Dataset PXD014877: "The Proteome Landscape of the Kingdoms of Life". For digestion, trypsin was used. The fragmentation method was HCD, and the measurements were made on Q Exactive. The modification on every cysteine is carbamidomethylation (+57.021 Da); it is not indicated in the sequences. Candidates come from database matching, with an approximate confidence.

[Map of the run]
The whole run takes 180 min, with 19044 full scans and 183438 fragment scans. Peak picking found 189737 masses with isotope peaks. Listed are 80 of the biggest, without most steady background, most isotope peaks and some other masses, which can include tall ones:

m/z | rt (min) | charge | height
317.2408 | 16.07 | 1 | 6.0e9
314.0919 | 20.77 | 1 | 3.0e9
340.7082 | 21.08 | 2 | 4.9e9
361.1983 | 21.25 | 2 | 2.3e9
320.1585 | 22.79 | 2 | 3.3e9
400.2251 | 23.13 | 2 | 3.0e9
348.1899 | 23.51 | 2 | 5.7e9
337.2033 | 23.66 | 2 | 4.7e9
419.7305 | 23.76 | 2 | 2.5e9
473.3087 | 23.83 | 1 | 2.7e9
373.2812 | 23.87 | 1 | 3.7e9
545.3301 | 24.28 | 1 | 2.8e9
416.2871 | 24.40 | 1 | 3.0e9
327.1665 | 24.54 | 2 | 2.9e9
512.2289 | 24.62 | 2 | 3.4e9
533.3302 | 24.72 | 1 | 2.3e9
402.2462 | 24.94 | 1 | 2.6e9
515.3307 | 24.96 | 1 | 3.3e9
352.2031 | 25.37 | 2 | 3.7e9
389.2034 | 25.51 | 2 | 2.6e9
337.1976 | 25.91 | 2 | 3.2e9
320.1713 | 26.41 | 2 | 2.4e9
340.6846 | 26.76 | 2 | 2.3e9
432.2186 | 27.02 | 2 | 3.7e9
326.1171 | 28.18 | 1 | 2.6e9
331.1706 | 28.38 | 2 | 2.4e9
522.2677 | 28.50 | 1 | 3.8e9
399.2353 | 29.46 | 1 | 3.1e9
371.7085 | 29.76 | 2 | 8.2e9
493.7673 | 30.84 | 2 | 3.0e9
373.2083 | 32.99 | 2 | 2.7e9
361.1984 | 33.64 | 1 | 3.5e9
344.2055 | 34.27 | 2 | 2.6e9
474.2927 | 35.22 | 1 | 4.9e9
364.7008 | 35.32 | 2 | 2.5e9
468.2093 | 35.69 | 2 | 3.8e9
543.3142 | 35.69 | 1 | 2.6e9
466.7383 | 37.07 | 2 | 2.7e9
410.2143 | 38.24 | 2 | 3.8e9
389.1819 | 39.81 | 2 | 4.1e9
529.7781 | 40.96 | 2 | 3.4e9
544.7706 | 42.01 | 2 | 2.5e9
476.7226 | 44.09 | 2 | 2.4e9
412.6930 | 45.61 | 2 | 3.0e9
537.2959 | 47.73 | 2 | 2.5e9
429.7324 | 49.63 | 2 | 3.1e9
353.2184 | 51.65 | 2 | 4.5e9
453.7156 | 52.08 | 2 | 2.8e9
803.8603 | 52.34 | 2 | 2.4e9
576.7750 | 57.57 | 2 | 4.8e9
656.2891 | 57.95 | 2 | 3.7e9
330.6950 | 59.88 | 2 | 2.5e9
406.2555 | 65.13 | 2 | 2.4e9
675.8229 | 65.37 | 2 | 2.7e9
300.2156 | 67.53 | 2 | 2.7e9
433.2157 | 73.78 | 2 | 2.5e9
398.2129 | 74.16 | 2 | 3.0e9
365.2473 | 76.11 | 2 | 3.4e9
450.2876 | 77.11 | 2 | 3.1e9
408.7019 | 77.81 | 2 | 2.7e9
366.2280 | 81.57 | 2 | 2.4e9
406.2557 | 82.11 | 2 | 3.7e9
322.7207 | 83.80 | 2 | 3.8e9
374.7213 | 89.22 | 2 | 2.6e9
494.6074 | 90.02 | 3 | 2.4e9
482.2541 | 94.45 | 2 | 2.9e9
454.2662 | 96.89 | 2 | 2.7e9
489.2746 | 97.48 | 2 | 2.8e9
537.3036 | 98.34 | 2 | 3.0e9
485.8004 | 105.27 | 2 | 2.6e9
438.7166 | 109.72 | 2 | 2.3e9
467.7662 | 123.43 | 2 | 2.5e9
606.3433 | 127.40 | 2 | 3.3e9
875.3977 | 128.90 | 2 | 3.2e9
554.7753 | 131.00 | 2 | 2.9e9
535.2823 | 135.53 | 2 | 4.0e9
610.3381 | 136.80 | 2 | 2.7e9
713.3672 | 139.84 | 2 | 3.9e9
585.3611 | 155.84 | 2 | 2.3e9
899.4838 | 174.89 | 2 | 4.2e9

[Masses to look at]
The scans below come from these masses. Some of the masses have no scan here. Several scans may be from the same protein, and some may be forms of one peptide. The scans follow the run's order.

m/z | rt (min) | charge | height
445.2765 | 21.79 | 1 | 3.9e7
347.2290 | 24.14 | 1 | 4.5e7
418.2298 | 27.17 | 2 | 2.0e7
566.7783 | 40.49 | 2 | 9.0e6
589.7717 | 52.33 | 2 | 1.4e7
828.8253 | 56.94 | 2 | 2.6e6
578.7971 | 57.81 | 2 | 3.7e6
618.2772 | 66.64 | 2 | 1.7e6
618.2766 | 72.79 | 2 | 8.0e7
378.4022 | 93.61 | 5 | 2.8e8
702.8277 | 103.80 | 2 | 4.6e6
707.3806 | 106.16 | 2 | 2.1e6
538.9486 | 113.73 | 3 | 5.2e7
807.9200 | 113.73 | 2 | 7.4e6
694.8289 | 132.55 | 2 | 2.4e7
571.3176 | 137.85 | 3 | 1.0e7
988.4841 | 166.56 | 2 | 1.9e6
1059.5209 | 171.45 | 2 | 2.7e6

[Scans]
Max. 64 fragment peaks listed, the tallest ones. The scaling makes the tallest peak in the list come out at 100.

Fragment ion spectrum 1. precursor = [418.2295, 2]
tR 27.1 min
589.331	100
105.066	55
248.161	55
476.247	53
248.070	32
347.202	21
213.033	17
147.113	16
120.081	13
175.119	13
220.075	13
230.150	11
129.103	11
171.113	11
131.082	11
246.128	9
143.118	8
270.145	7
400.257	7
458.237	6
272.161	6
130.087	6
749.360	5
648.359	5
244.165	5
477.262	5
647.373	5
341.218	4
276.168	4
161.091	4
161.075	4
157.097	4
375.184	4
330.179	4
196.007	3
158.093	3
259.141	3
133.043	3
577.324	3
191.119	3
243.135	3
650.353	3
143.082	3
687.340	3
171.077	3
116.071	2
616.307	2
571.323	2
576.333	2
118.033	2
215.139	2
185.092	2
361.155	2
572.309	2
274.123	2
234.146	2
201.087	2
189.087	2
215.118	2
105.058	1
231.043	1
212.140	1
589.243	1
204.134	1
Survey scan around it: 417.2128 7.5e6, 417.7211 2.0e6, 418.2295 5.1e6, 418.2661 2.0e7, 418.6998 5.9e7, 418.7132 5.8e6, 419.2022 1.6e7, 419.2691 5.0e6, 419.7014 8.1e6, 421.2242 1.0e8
Annotation: 147.113 -> y1 | 234.146 -> y2 | 477.262 -> y5 | 576.333 -> y6 | 647.373 -> y7 | 189.087 -> b2 | 129.103 -> y1-H2O | 130.087 -> y1-NH3 | 171.077 -> b2-H2O | 161.091 -> a2
Best match: TSAVSVGSK (75%)

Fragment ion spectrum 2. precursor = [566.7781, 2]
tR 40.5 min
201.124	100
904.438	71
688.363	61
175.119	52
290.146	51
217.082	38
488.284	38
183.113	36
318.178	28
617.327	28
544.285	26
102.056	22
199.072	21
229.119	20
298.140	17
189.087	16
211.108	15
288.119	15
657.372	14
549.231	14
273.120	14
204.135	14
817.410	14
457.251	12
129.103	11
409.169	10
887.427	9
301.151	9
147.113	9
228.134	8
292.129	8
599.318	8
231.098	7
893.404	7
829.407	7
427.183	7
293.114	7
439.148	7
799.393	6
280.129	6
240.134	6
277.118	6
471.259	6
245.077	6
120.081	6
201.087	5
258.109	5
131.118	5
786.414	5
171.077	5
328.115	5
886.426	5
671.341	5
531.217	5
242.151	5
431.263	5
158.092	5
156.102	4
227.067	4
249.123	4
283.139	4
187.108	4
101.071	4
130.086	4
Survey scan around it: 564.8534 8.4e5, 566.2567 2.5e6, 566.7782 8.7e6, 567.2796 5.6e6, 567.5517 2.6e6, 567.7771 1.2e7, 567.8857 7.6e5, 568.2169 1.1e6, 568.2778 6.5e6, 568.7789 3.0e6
Annotation: 147.113 -> y1 | 204.135 -> y2 | 318.178 -> y3 | 431.263 -> y4 | 488.284 -> y5 | 617.327 -> y6 | 688.363 -> y7 | 817.410 -> y8 | 904.438 -> y9 | 229.119 -> b2 | 129.103 -> y1-H2O | 130.086 -> y1-NH3 | 187.108 -> y2-NH3 | 301.151 -> y3-NH3 | 471.259 -> y5-NH3 | 599.318 -> y6-H2O | 671.341 -> y7-NH3 | 799.393 -> y8-H2O | 886.426 -> y9-H2O | 211.108 -> b2-H2O | 298.140 -> b3-H2O | 427.183 -> b4-H2O | 102.056 -> a1 | 201.124 -> a2 | 189.087 -> int(SE-CO) | 199.072 -> int(SE-H2O) | 201.087 -> int(EA) | 217.082 -> int(SE) | 228.134 -> int(LN) | 258.109 -> int(AEG) | 288.119 -> int(SEA)
Best match: EVSEAEGLNGK (99%)
Probably co-isolated: EDTELSGPQR, charge 2, m/z 566.27; its peaks: 175.119 -> y1 | 245.077 -> b2 | 457.251 -> y4 | 544.285 -> y5 | 657.372 -> y6 | 786.414 -> y7

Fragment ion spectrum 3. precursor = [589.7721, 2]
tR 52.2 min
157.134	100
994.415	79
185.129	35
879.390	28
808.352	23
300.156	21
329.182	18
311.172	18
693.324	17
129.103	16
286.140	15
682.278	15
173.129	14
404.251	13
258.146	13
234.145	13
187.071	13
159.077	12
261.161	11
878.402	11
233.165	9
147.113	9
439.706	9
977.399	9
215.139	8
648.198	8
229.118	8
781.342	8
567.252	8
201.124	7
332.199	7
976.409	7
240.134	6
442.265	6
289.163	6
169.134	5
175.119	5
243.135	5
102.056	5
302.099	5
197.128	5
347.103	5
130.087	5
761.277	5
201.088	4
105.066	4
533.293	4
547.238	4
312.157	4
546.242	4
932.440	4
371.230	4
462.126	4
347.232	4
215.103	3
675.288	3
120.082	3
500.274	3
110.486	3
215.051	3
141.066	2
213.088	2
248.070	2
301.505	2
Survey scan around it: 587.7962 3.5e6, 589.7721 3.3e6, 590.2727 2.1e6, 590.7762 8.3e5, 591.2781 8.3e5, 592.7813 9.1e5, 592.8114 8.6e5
Annotation: 147.113 -> y1 | 234.145 -> y2 | 347.232 -> y3 | 404.251 -> y4 | 533.293 -> y5 | 693.324 -> y6 | 808.352 -> y7 | 879.390 -> y8 | 994.415 -> y9 | 185.129 -> b2 | 300.156 -> b3 | 129.103 -> y1-H2O | 130.087 -> y1-NH3 | 258.146 -> y5-H2O²⁺ | 976.409 -> y9-H2O | 977.399 -> y9-NH3 | 157.134 -> a2 | 159.077 -> int(DA-CO) | 173.129 -> int(IS-CO) | 187.071 -> int(DA) | 201.124 -> int(IS) | 229.118 -> int(LD) | 302.099 -> int(DAD) | 347.103 -> int(ADC) | 102.056 -> imm(E)
Best match: ALDADCEGISK (99%)

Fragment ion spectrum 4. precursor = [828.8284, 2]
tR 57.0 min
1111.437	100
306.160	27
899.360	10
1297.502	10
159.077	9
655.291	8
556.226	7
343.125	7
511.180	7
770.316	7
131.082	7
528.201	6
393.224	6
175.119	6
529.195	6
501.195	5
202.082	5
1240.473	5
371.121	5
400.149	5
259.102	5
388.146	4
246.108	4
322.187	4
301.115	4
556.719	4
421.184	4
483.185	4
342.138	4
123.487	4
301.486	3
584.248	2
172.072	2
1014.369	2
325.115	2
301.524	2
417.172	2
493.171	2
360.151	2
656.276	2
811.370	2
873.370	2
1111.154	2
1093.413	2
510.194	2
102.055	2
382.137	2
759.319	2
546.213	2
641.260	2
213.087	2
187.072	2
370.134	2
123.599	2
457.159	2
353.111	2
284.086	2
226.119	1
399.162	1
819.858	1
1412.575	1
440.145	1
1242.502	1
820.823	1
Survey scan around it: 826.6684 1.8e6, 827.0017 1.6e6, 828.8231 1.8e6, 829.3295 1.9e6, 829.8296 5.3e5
Annotation: 175.119 -> y1 | 306.160 -> y2 | 421.184 -> y3 | 584.248 -> y4 | 655.291 -> y5 | 770.316 -> y6 | 899.360 -> y7 | 1014.369 -> y8 | 1111.437 -> y9 | 556.226 -> y9²⁺ | 1240.473 -> y10 | 1297.502 -> y11 | 159.077 -> b2 | 246.108 -> b3 | 360.151 -> b4 | 417.172 -> b5 | 546.213 -> b6 | 1093.413 -> y9-H2O | 342.138 -> b4-H2O | 343.125 -> b4-NH3 | 399.162 -> b5-H2O | 400.149 -> b5-NH3 | 528.201 -> b6-H2O | 529.195 -> b6-NH3 | 131.082 -> a2 | 172.072 -> int(NG) | 187.072 -> int(GE) | 202.082 -> int(SN) | 213.087 -> int(PD) | 259.102 -> int(SNG) | 301.115 -> int(NGE) | 388.146 -> int(SNGE) | 457.159 -> int(PDED) | 102.055 -> imm(E)
Best match: SASNGEPDEDAYDMR (99%)

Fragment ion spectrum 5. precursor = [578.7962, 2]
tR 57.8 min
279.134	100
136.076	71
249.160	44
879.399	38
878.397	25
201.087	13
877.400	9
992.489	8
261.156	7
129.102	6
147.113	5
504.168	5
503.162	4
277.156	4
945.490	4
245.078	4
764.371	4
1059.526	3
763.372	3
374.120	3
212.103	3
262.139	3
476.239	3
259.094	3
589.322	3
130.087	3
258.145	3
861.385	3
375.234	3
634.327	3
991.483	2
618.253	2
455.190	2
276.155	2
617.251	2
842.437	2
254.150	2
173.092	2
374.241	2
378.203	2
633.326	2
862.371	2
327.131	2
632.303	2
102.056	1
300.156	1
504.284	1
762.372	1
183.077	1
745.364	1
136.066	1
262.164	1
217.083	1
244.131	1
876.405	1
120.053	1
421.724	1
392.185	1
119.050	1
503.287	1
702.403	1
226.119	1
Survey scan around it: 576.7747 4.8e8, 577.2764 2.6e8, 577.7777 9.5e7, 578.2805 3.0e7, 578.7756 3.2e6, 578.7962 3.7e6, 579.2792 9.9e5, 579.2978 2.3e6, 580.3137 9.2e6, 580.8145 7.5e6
Annotation: none made
Best match: no reliable match

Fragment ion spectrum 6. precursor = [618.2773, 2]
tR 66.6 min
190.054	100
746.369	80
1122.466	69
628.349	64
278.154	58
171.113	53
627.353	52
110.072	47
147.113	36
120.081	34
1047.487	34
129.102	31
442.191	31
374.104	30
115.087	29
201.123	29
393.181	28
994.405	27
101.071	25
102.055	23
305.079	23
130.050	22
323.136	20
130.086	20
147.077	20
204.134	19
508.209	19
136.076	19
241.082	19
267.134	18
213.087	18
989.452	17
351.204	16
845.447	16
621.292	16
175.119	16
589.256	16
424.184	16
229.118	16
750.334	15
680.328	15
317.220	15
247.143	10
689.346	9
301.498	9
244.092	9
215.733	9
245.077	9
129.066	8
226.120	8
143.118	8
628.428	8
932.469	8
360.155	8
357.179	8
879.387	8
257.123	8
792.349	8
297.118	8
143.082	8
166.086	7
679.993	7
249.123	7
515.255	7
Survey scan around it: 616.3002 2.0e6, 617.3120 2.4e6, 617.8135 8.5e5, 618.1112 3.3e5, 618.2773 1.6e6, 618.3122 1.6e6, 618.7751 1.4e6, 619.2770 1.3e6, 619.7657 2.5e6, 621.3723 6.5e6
Annotation: 147.113 -> y1 | 278.154 -> y2 | 393.181 -> y3 | 508.209 -> y4 | 621.292 -> y5 | 750.334 -> y6 | 879.387 -> y7 | 994.405 -> y8 | 1122.466 -> y10 | 171.113 -> b2 | 357.179 -> b4 | 129.102 -> y1-H2O | 130.086 -> y1-NH3 | 143.118 -> a2 | 244.092 -> int(GAD) | 102.055 -> imm(E)
Best match: IGADEEIDDMK (99%)

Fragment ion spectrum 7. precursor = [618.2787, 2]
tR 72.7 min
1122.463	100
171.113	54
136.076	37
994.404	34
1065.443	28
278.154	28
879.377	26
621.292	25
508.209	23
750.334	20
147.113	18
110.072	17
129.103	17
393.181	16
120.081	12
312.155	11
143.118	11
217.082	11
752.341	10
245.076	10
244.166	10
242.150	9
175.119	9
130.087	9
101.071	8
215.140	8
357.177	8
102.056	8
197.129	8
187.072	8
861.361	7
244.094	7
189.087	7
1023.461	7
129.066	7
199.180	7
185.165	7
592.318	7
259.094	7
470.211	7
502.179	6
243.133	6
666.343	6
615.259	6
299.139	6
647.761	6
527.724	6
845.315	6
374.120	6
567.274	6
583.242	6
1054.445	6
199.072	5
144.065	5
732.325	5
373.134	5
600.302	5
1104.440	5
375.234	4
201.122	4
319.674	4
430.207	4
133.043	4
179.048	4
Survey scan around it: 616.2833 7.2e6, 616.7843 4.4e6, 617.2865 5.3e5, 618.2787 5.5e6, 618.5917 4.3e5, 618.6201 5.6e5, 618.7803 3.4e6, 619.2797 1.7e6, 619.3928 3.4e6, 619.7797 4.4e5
The same precursor as scan 6, but 6 min later. Recurring here: that scan's y2, y3, y4, y5, y6, y7, y8 and y10.
Annotation: 147.113 -> y1 | 278.154 -> y2 | 393.181 -> y3 | 508.209 -> y4 | 621.292 -> y5 | 750.334 -> y6 | 879.377 -> y7 | 994.404 -> y8 | 1065.443 -> y9 | 1122.463 -> y10 | 171.113 -> b2 | 242.150 -> b3 | 357.177 -> b4 | 615.259 -> b6 | 129.103 -> y1-H2O | 130.087 -> y1-NH3 | 732.325 -> y6-H2O | 861.361 -> y7-H2O | 143.118 -> a2 | 101.071 -> int(GA-CO) | 129.066 -> int(GA) | 187.072 -> int(AD) | 215.140 -> int(EI-CO) | 217.082 -> int(DE-CO) | 243.133 -> int(EI) | 244.094 -> int(GAD) | 245.076 -> int(DE) | 259.094 -> int(EE) | 373.134 -> int(GADE) | 374.120 -> int(DEE) | 102.056 -> imm(E)
Best match: IGADEEIDDMK (99%)

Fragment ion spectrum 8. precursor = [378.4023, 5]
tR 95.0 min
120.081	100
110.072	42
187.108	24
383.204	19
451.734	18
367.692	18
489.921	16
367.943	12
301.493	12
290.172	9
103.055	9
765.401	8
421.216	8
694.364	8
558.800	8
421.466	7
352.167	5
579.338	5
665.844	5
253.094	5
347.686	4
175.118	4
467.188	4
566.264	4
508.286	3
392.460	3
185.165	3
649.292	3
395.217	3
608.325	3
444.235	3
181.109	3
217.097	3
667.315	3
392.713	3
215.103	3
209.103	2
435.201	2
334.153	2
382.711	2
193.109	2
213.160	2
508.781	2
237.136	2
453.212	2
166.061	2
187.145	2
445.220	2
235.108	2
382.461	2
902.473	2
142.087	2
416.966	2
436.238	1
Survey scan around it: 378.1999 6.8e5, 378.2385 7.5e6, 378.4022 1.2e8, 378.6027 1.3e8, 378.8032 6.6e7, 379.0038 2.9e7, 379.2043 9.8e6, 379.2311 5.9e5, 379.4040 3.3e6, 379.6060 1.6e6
Annotation: none made
Best match: no reliable match

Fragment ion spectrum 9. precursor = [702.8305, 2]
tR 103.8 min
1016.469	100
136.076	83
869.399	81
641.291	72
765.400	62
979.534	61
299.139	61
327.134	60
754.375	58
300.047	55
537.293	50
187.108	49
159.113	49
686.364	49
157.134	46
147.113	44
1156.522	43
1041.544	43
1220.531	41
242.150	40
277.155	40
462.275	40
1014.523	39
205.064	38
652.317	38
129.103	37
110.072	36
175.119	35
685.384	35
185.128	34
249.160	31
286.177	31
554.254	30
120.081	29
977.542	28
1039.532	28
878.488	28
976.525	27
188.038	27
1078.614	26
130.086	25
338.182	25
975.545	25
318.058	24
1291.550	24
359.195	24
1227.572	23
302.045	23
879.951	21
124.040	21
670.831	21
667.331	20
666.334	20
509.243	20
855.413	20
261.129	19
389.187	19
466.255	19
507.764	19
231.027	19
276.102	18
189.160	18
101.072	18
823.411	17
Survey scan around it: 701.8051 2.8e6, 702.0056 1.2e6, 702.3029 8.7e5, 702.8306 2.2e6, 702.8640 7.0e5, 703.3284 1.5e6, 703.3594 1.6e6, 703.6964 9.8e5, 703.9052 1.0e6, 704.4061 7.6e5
Annotation: 175.119 -> y1 | 338.182 -> y2 | 554.254 -> y4 | 641.291 -> y5 | 754.375 -> y6 | 869.399 -> y7 | 1016.469 -> y8 | 1220.531 -> y10 | 1291.550 -> y11 | 185.128 -> b2 | 242.150 -> b3 | 389.187 -> b4 | 1156.522 -> y10-CH4SO | 1227.572 -> y11-CH4SO | 157.134 -> a2 | 670.831 -> prec-CH4SO²⁺ | 276.102 -> int(AGM(+15.99)) | 120.081 -> imm(F) | 136.076 -> imm(Y)
Best match: IAGM(+15.99)FDLSSEYR (90%)

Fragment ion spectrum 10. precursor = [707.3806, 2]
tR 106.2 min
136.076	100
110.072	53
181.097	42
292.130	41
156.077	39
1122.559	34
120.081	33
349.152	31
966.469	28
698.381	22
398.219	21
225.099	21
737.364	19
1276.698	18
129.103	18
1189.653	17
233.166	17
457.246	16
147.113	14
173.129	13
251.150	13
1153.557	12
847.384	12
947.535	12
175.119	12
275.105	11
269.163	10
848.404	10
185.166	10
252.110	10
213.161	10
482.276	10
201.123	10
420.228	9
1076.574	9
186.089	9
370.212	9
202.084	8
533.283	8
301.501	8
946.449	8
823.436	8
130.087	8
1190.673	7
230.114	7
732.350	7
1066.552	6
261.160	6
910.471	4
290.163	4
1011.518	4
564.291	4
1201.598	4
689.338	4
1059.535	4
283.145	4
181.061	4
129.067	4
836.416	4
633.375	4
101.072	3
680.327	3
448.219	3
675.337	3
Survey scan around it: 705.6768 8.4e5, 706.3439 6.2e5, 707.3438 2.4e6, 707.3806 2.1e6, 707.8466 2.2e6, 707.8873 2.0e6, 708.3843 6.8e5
Annotation: 175.119 -> y1 | 633.375 -> y5 | 947.535 -> y8 | 1076.574 -> y9 | 1189.653 -> y10 | 1276.698 -> y11 | 225.099 -> b2 | 1059.535 -> y9-NH3 | 698.381 -> prec-H2O²⁺ | 101.072 -> imm(Q) | 110.072 -> imm(H) | 120.081 -> imm(F)
Best match: HSLESQVTFPIR (70%)

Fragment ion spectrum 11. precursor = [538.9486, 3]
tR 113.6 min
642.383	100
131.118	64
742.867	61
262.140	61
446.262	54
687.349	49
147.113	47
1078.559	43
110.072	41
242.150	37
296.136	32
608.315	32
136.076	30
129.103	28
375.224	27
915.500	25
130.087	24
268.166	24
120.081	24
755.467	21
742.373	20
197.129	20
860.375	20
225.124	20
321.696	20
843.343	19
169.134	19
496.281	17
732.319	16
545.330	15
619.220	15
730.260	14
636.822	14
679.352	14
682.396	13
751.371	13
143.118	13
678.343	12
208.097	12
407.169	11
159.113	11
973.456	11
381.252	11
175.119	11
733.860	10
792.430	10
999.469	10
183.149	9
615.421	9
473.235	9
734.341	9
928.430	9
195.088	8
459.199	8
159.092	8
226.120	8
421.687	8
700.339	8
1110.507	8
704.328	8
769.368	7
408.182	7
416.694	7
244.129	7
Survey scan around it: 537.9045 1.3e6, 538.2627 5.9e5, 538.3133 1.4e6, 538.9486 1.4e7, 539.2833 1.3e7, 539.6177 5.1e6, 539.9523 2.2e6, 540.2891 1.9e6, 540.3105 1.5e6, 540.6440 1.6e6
Annotation: 147.113 -> y1 | 262.140 -> y2 | 375.224 -> y3 | 446.262 -> y4 | 545.330 -> y5 | 642.383 -> y6 | 321.696 -> y6²⁺ | 755.467 -> y7 | 915.500 -> y8 | 1078.559 -> y9 | 608.315 -> y10²⁺ | 636.822 -> y11²⁺ | 687.349 -> y12²⁺ | 751.371 -> y13²⁺ | 242.150 -> b2 | 700.339 -> b6 | 860.375 -> b7 | 973.456 -> b8 | 129.103 -> y1-H2O | 130.087 -> y1-NH3 | 244.129 -> y2-H2O | 678.343 -> y12-H2O²⁺ | 742.373 -> y13-H2O²⁺ | 742.867 -> y13-NH3²⁺ | 225.124 -> b2-NH3 | 843.343 -> b7-NH3 | 421.687 -> b7-H2O²⁺ | 169.134 -> int(PV-CO) | 195.088 -> int(GH) | 197.129 -> int(PV) | 268.166 -> int(PVA) | 296.136 -> int(TGH) | 381.252 -> int(LPVA) | 459.199 -> int(TGHY) | 496.281 -> int(PVALD) | 110.072 -> imm(H) | 136.076 -> imm(Y)
Best match: LQTGHYCLPVALDK (99%)

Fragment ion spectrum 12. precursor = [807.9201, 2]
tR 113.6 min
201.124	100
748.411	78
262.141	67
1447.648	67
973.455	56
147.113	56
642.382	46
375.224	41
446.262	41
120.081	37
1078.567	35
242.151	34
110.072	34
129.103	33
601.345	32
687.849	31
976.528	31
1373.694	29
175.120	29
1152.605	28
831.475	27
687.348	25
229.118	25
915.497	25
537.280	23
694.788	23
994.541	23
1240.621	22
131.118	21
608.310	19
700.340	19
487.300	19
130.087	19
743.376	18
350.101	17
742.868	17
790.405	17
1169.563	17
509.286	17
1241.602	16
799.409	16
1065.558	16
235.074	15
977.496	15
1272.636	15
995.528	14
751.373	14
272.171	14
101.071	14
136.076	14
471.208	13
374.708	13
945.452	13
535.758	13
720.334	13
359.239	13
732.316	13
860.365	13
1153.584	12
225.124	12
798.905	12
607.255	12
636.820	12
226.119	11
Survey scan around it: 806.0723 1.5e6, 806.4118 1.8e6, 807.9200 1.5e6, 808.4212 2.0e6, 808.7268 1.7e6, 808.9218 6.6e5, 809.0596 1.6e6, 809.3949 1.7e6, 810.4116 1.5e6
The same neutral mass as scan 11, in a different charge state and at about the same time. Recurring here: scan 11's y4, y6, y8, y9, y10²⁺, y11²⁺, y12²⁺ and y13²⁺.
Annotation: 147.113 -> y1 | 262.141 -> y2 | 375.224 -> y3 | 446.262 -> y4 | 642.382 -> y6 | 915.497 -> y8 | 1078.567 -> y9 | 608.310 -> y10²⁺ | 1272.636 -> y11 | 636.820 -> y11²⁺ | 1373.694 -> y12 | 687.348 -> y12²⁺ | 751.373 -> y13²⁺ | 242.151 -> b2 | 537.280 -> b5 | 700.340 -> b6 | 860.365 -> b7 | 973.455 -> b8 | 535.758 -> b9²⁺ | 1169.563 -> b10 | 1240.621 -> b11 | 129.103 -> y1-H2O | 130.087 -> y1-NH3 | 742.868 -> y13-NH3²⁺ | 225.124 -> b2-NH3 | 509.286 -> a5 | 798.905 -> prec-H2O²⁺ | 799.409 -> prec-NH3²⁺ | 201.124 -> int(LD-CO) | 229.118 -> int(LD) | 101.071 -> imm(Q) | 110.072 -> imm(H) | 136.076 -> imm(Y) | 687.849 -> y12²⁺ M+1 | 743.376 -> y13-NH3²⁺ M+1
Best match: LQTGHYCLPVALDK (99%)

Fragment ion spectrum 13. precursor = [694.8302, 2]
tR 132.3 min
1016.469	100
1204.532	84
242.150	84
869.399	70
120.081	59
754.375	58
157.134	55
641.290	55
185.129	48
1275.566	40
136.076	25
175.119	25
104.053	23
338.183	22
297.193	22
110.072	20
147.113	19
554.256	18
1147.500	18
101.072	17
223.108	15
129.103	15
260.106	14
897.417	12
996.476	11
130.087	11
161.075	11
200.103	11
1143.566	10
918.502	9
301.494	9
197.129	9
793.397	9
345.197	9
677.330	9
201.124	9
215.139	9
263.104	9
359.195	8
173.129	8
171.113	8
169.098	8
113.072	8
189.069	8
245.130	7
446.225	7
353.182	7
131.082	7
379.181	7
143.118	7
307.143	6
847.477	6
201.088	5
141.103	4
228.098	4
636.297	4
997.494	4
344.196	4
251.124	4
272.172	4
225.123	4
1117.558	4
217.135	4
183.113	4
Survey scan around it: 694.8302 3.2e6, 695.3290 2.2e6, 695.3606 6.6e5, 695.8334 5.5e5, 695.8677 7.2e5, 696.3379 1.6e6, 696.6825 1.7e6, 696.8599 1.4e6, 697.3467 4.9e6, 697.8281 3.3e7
Against scan 9, this peptide measures about 16.00 Da lighter. The peaks in common include scan 9's b3, y1, y2, y4, y5, y6, y7 and y8. Moved by the same mass: that scan's y10 to 1204.532, y11 to 1275.566.
Annotation: 175.119 -> y1 | 338.183 -> y2 | 554.256 -> y4 | 641.290 -> y5 | 754.375 -> y6 | 869.399 -> y7 | 1016.469 -> y8 | 1147.500 -> y9 | 1204.532 -> y10 | 1275.566 -> y11 | 185.129 -> b2 | 242.150 -> b3 | 157.134 -> a2 | 161.075 -> int(GM-CO) | 173.129 -> int(LS-CO) | 183.113 -> int(LS-H2O) | 189.069 -> int(GM) | 201.124 -> int(LS) | 260.106 -> int(AGM) | 263.104 -> int(FD) | 104.053 -> imm(M) | 120.081 -> imm(F) | 136.076 -> imm(Y)
Best match: IAGMFDLSSEYR (99%)

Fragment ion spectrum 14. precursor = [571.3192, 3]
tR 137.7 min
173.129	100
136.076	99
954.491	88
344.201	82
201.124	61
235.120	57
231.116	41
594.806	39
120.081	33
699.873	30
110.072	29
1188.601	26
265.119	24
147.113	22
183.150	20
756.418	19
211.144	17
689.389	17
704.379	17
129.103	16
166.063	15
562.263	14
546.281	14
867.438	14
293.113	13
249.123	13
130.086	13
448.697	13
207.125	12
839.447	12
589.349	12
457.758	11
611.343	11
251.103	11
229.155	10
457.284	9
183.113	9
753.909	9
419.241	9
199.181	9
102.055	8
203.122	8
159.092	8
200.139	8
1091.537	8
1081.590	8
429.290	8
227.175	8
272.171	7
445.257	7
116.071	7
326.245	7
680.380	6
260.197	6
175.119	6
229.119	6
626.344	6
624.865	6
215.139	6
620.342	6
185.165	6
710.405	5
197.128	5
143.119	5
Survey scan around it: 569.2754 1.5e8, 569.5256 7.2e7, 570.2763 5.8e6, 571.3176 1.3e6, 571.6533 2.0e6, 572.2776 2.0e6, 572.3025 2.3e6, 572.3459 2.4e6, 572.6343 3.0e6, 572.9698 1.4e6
Annotation: 954.491 -> y8 | 546.281 -> y9²⁺ | 1188.601 -> y10 | 594.806 -> y10²⁺ | 699.873 -> y12²⁺ | 756.418 -> y13²⁺ | 201.124 -> b2 | 183.113 -> b2-H2O | 173.129 -> a2 | 445.257 -> int(PLPH) | 102.055 -> imm(E) | 110.072 -> imm(H)
Best match: SIIPLPHPVRPEDIE (90%)

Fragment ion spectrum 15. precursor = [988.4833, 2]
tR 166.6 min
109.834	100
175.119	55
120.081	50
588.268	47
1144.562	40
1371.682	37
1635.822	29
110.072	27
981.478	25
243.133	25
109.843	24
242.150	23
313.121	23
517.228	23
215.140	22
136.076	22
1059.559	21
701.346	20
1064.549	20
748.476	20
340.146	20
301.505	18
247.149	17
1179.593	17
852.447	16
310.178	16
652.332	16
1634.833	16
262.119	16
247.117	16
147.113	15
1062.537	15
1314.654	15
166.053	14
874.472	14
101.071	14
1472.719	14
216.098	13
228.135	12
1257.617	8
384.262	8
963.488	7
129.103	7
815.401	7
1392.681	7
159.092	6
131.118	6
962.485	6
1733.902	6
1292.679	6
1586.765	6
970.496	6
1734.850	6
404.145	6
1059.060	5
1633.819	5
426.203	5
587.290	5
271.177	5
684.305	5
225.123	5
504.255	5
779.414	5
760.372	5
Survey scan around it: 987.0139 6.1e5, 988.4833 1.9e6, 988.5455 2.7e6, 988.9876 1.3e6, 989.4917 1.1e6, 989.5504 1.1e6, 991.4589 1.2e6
Annotation: 147.113 -> y1 | 310.178 -> y2 | 652.332 -> y5 | 852.447 -> y7 | 981.478 -> y8 | 1144.562 -> y9 | 1257.617 -> y10 | 1314.654 -> y11 | 1371.682 -> y12 | 1472.719 -> y13 | 1586.765 -> y14 | 243.133 -> b2 | 504.255 -> b4 | 129.103 -> y1-H2O | 963.488 -> y8-H2O | 225.123 -> b2-H2O | 587.290 -> b5-H2O | 588.268 -> b5-NH3 | 815.401 -> b8-NH3 | 215.140 -> a2 | 216.098 -> int(TGG) | 228.135 -> int(GGL) | 120.081 -> imm(F) | 136.076 -> imm(Y)
Best match: ELFNTGGLYETVNEVYK (99%)

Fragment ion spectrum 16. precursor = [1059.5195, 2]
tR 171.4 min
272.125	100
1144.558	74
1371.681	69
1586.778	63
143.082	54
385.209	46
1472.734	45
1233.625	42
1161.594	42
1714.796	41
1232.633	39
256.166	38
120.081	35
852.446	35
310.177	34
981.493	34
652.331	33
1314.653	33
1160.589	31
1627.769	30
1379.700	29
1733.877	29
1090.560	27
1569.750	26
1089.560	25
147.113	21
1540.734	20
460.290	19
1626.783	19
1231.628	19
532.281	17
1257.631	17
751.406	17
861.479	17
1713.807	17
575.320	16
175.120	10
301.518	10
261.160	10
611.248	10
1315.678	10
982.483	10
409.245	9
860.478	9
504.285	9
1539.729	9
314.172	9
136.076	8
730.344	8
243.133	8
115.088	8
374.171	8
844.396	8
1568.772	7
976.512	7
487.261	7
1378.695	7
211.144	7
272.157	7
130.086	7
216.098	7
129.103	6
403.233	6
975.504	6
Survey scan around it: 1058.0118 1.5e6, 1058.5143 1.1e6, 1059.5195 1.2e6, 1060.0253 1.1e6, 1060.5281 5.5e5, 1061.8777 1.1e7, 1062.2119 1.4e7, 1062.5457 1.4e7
Against scan 15, the neutral mass is about 142.07 Da heavier. Recurring here: that scan's y7, y8, y9, y10, y11, y12, y13 and y14. Shifted by that mass: that scan's b2 to 385.209 (b4 here).
Annotation: 147.113 -> y1 | 310.177 -> y2 | 409.245 -> y3 | 652.331 -> y5 | 751.406 -> y6 | 852.446 -> y7 | 981.493 -> y8 | 1144.558 -> y9 | 1257.631 -> y10 | 1314.653 -> y11 | 1371.681 -> y12 | 1472.734 -> y13 | 1586.778 -> y14 | 143.082 -> b2 | 272.125 -> b3 | 385.209 -> b4 | 532.281 -> b5 | 129.103 -> y1-H2O | 130.086 -> y1-NH3 | 1568.772 -> y14-H2O | 1569.750 -> y14-NH3 | 730.344 -> b7-NH3 | 844.396 -> b9-NH3 | 115.088 -> a2 | 504.285 -> a5 | 216.098 -> int(NT) | 243.133 -> int(EL) | 261.160 -> int(LF) | 314.172 -> int(AEL) | 120.081 -> imm(F) | 136.076 -> imm(Y)
Best match: AAELFNTGGLYETVNEVYK (99%)

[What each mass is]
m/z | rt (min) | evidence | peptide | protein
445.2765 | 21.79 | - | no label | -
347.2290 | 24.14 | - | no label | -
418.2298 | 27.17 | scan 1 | TSAVSVGSK (uncertain) | DOCK8, if the peptide is right
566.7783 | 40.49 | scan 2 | EVSEAEGLNGK | DOCK8
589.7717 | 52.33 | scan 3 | ALDADCEGISK | DOCK8
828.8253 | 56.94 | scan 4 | SASNGEPDEDAYDMR | naa20
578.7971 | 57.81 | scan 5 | no label | -
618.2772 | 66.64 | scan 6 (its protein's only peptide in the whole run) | IGADEEIDDMK | PPIL4 (rests on one peptide)
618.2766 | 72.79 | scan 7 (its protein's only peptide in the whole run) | IGADEEIDDMK | PPIL4 (rests on one peptide)
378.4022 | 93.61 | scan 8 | no label | -
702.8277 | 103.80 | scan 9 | IAGM(+15.99)FDLSSEYR | DOCK8
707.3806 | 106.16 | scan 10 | HSLESQVTFPIR (uncertain) | DOCK8, if the peptide is right
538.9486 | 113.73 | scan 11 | LQTGHYCLPVALDK | DOCK8
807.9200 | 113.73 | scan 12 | LQTGHYCLPVALDK | DOCK8
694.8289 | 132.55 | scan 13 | IAGMFDLSSEYR | DOCK8
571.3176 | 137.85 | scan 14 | SIIPLPHPVRPEDIE | naa20
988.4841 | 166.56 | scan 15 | ELFNTGGLYETVNEVYK | DOCK8
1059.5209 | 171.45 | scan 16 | AAELFNTGGLYETVNEVYK | DOCK8

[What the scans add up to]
- Scans 2, 3, 9, 11, 12, 13, 15 and 16: 6 peptides of Dedicator of cytokinesis 8 (DOCK8, A0A8V0Y442). These scans cover residues 420-430, 680-693, 1145-1156, 1172-1182 and 1741-1759 of its 2104 residues. Scans 1 and 10 may belong here too.
- Scans 4 and 14: 2 peptides of N-alpha-acetyltransferase 20 (naa20, Q58ED9, Danio rerio). These scans cover residues 139-153 and 164-178 of its 178 residues.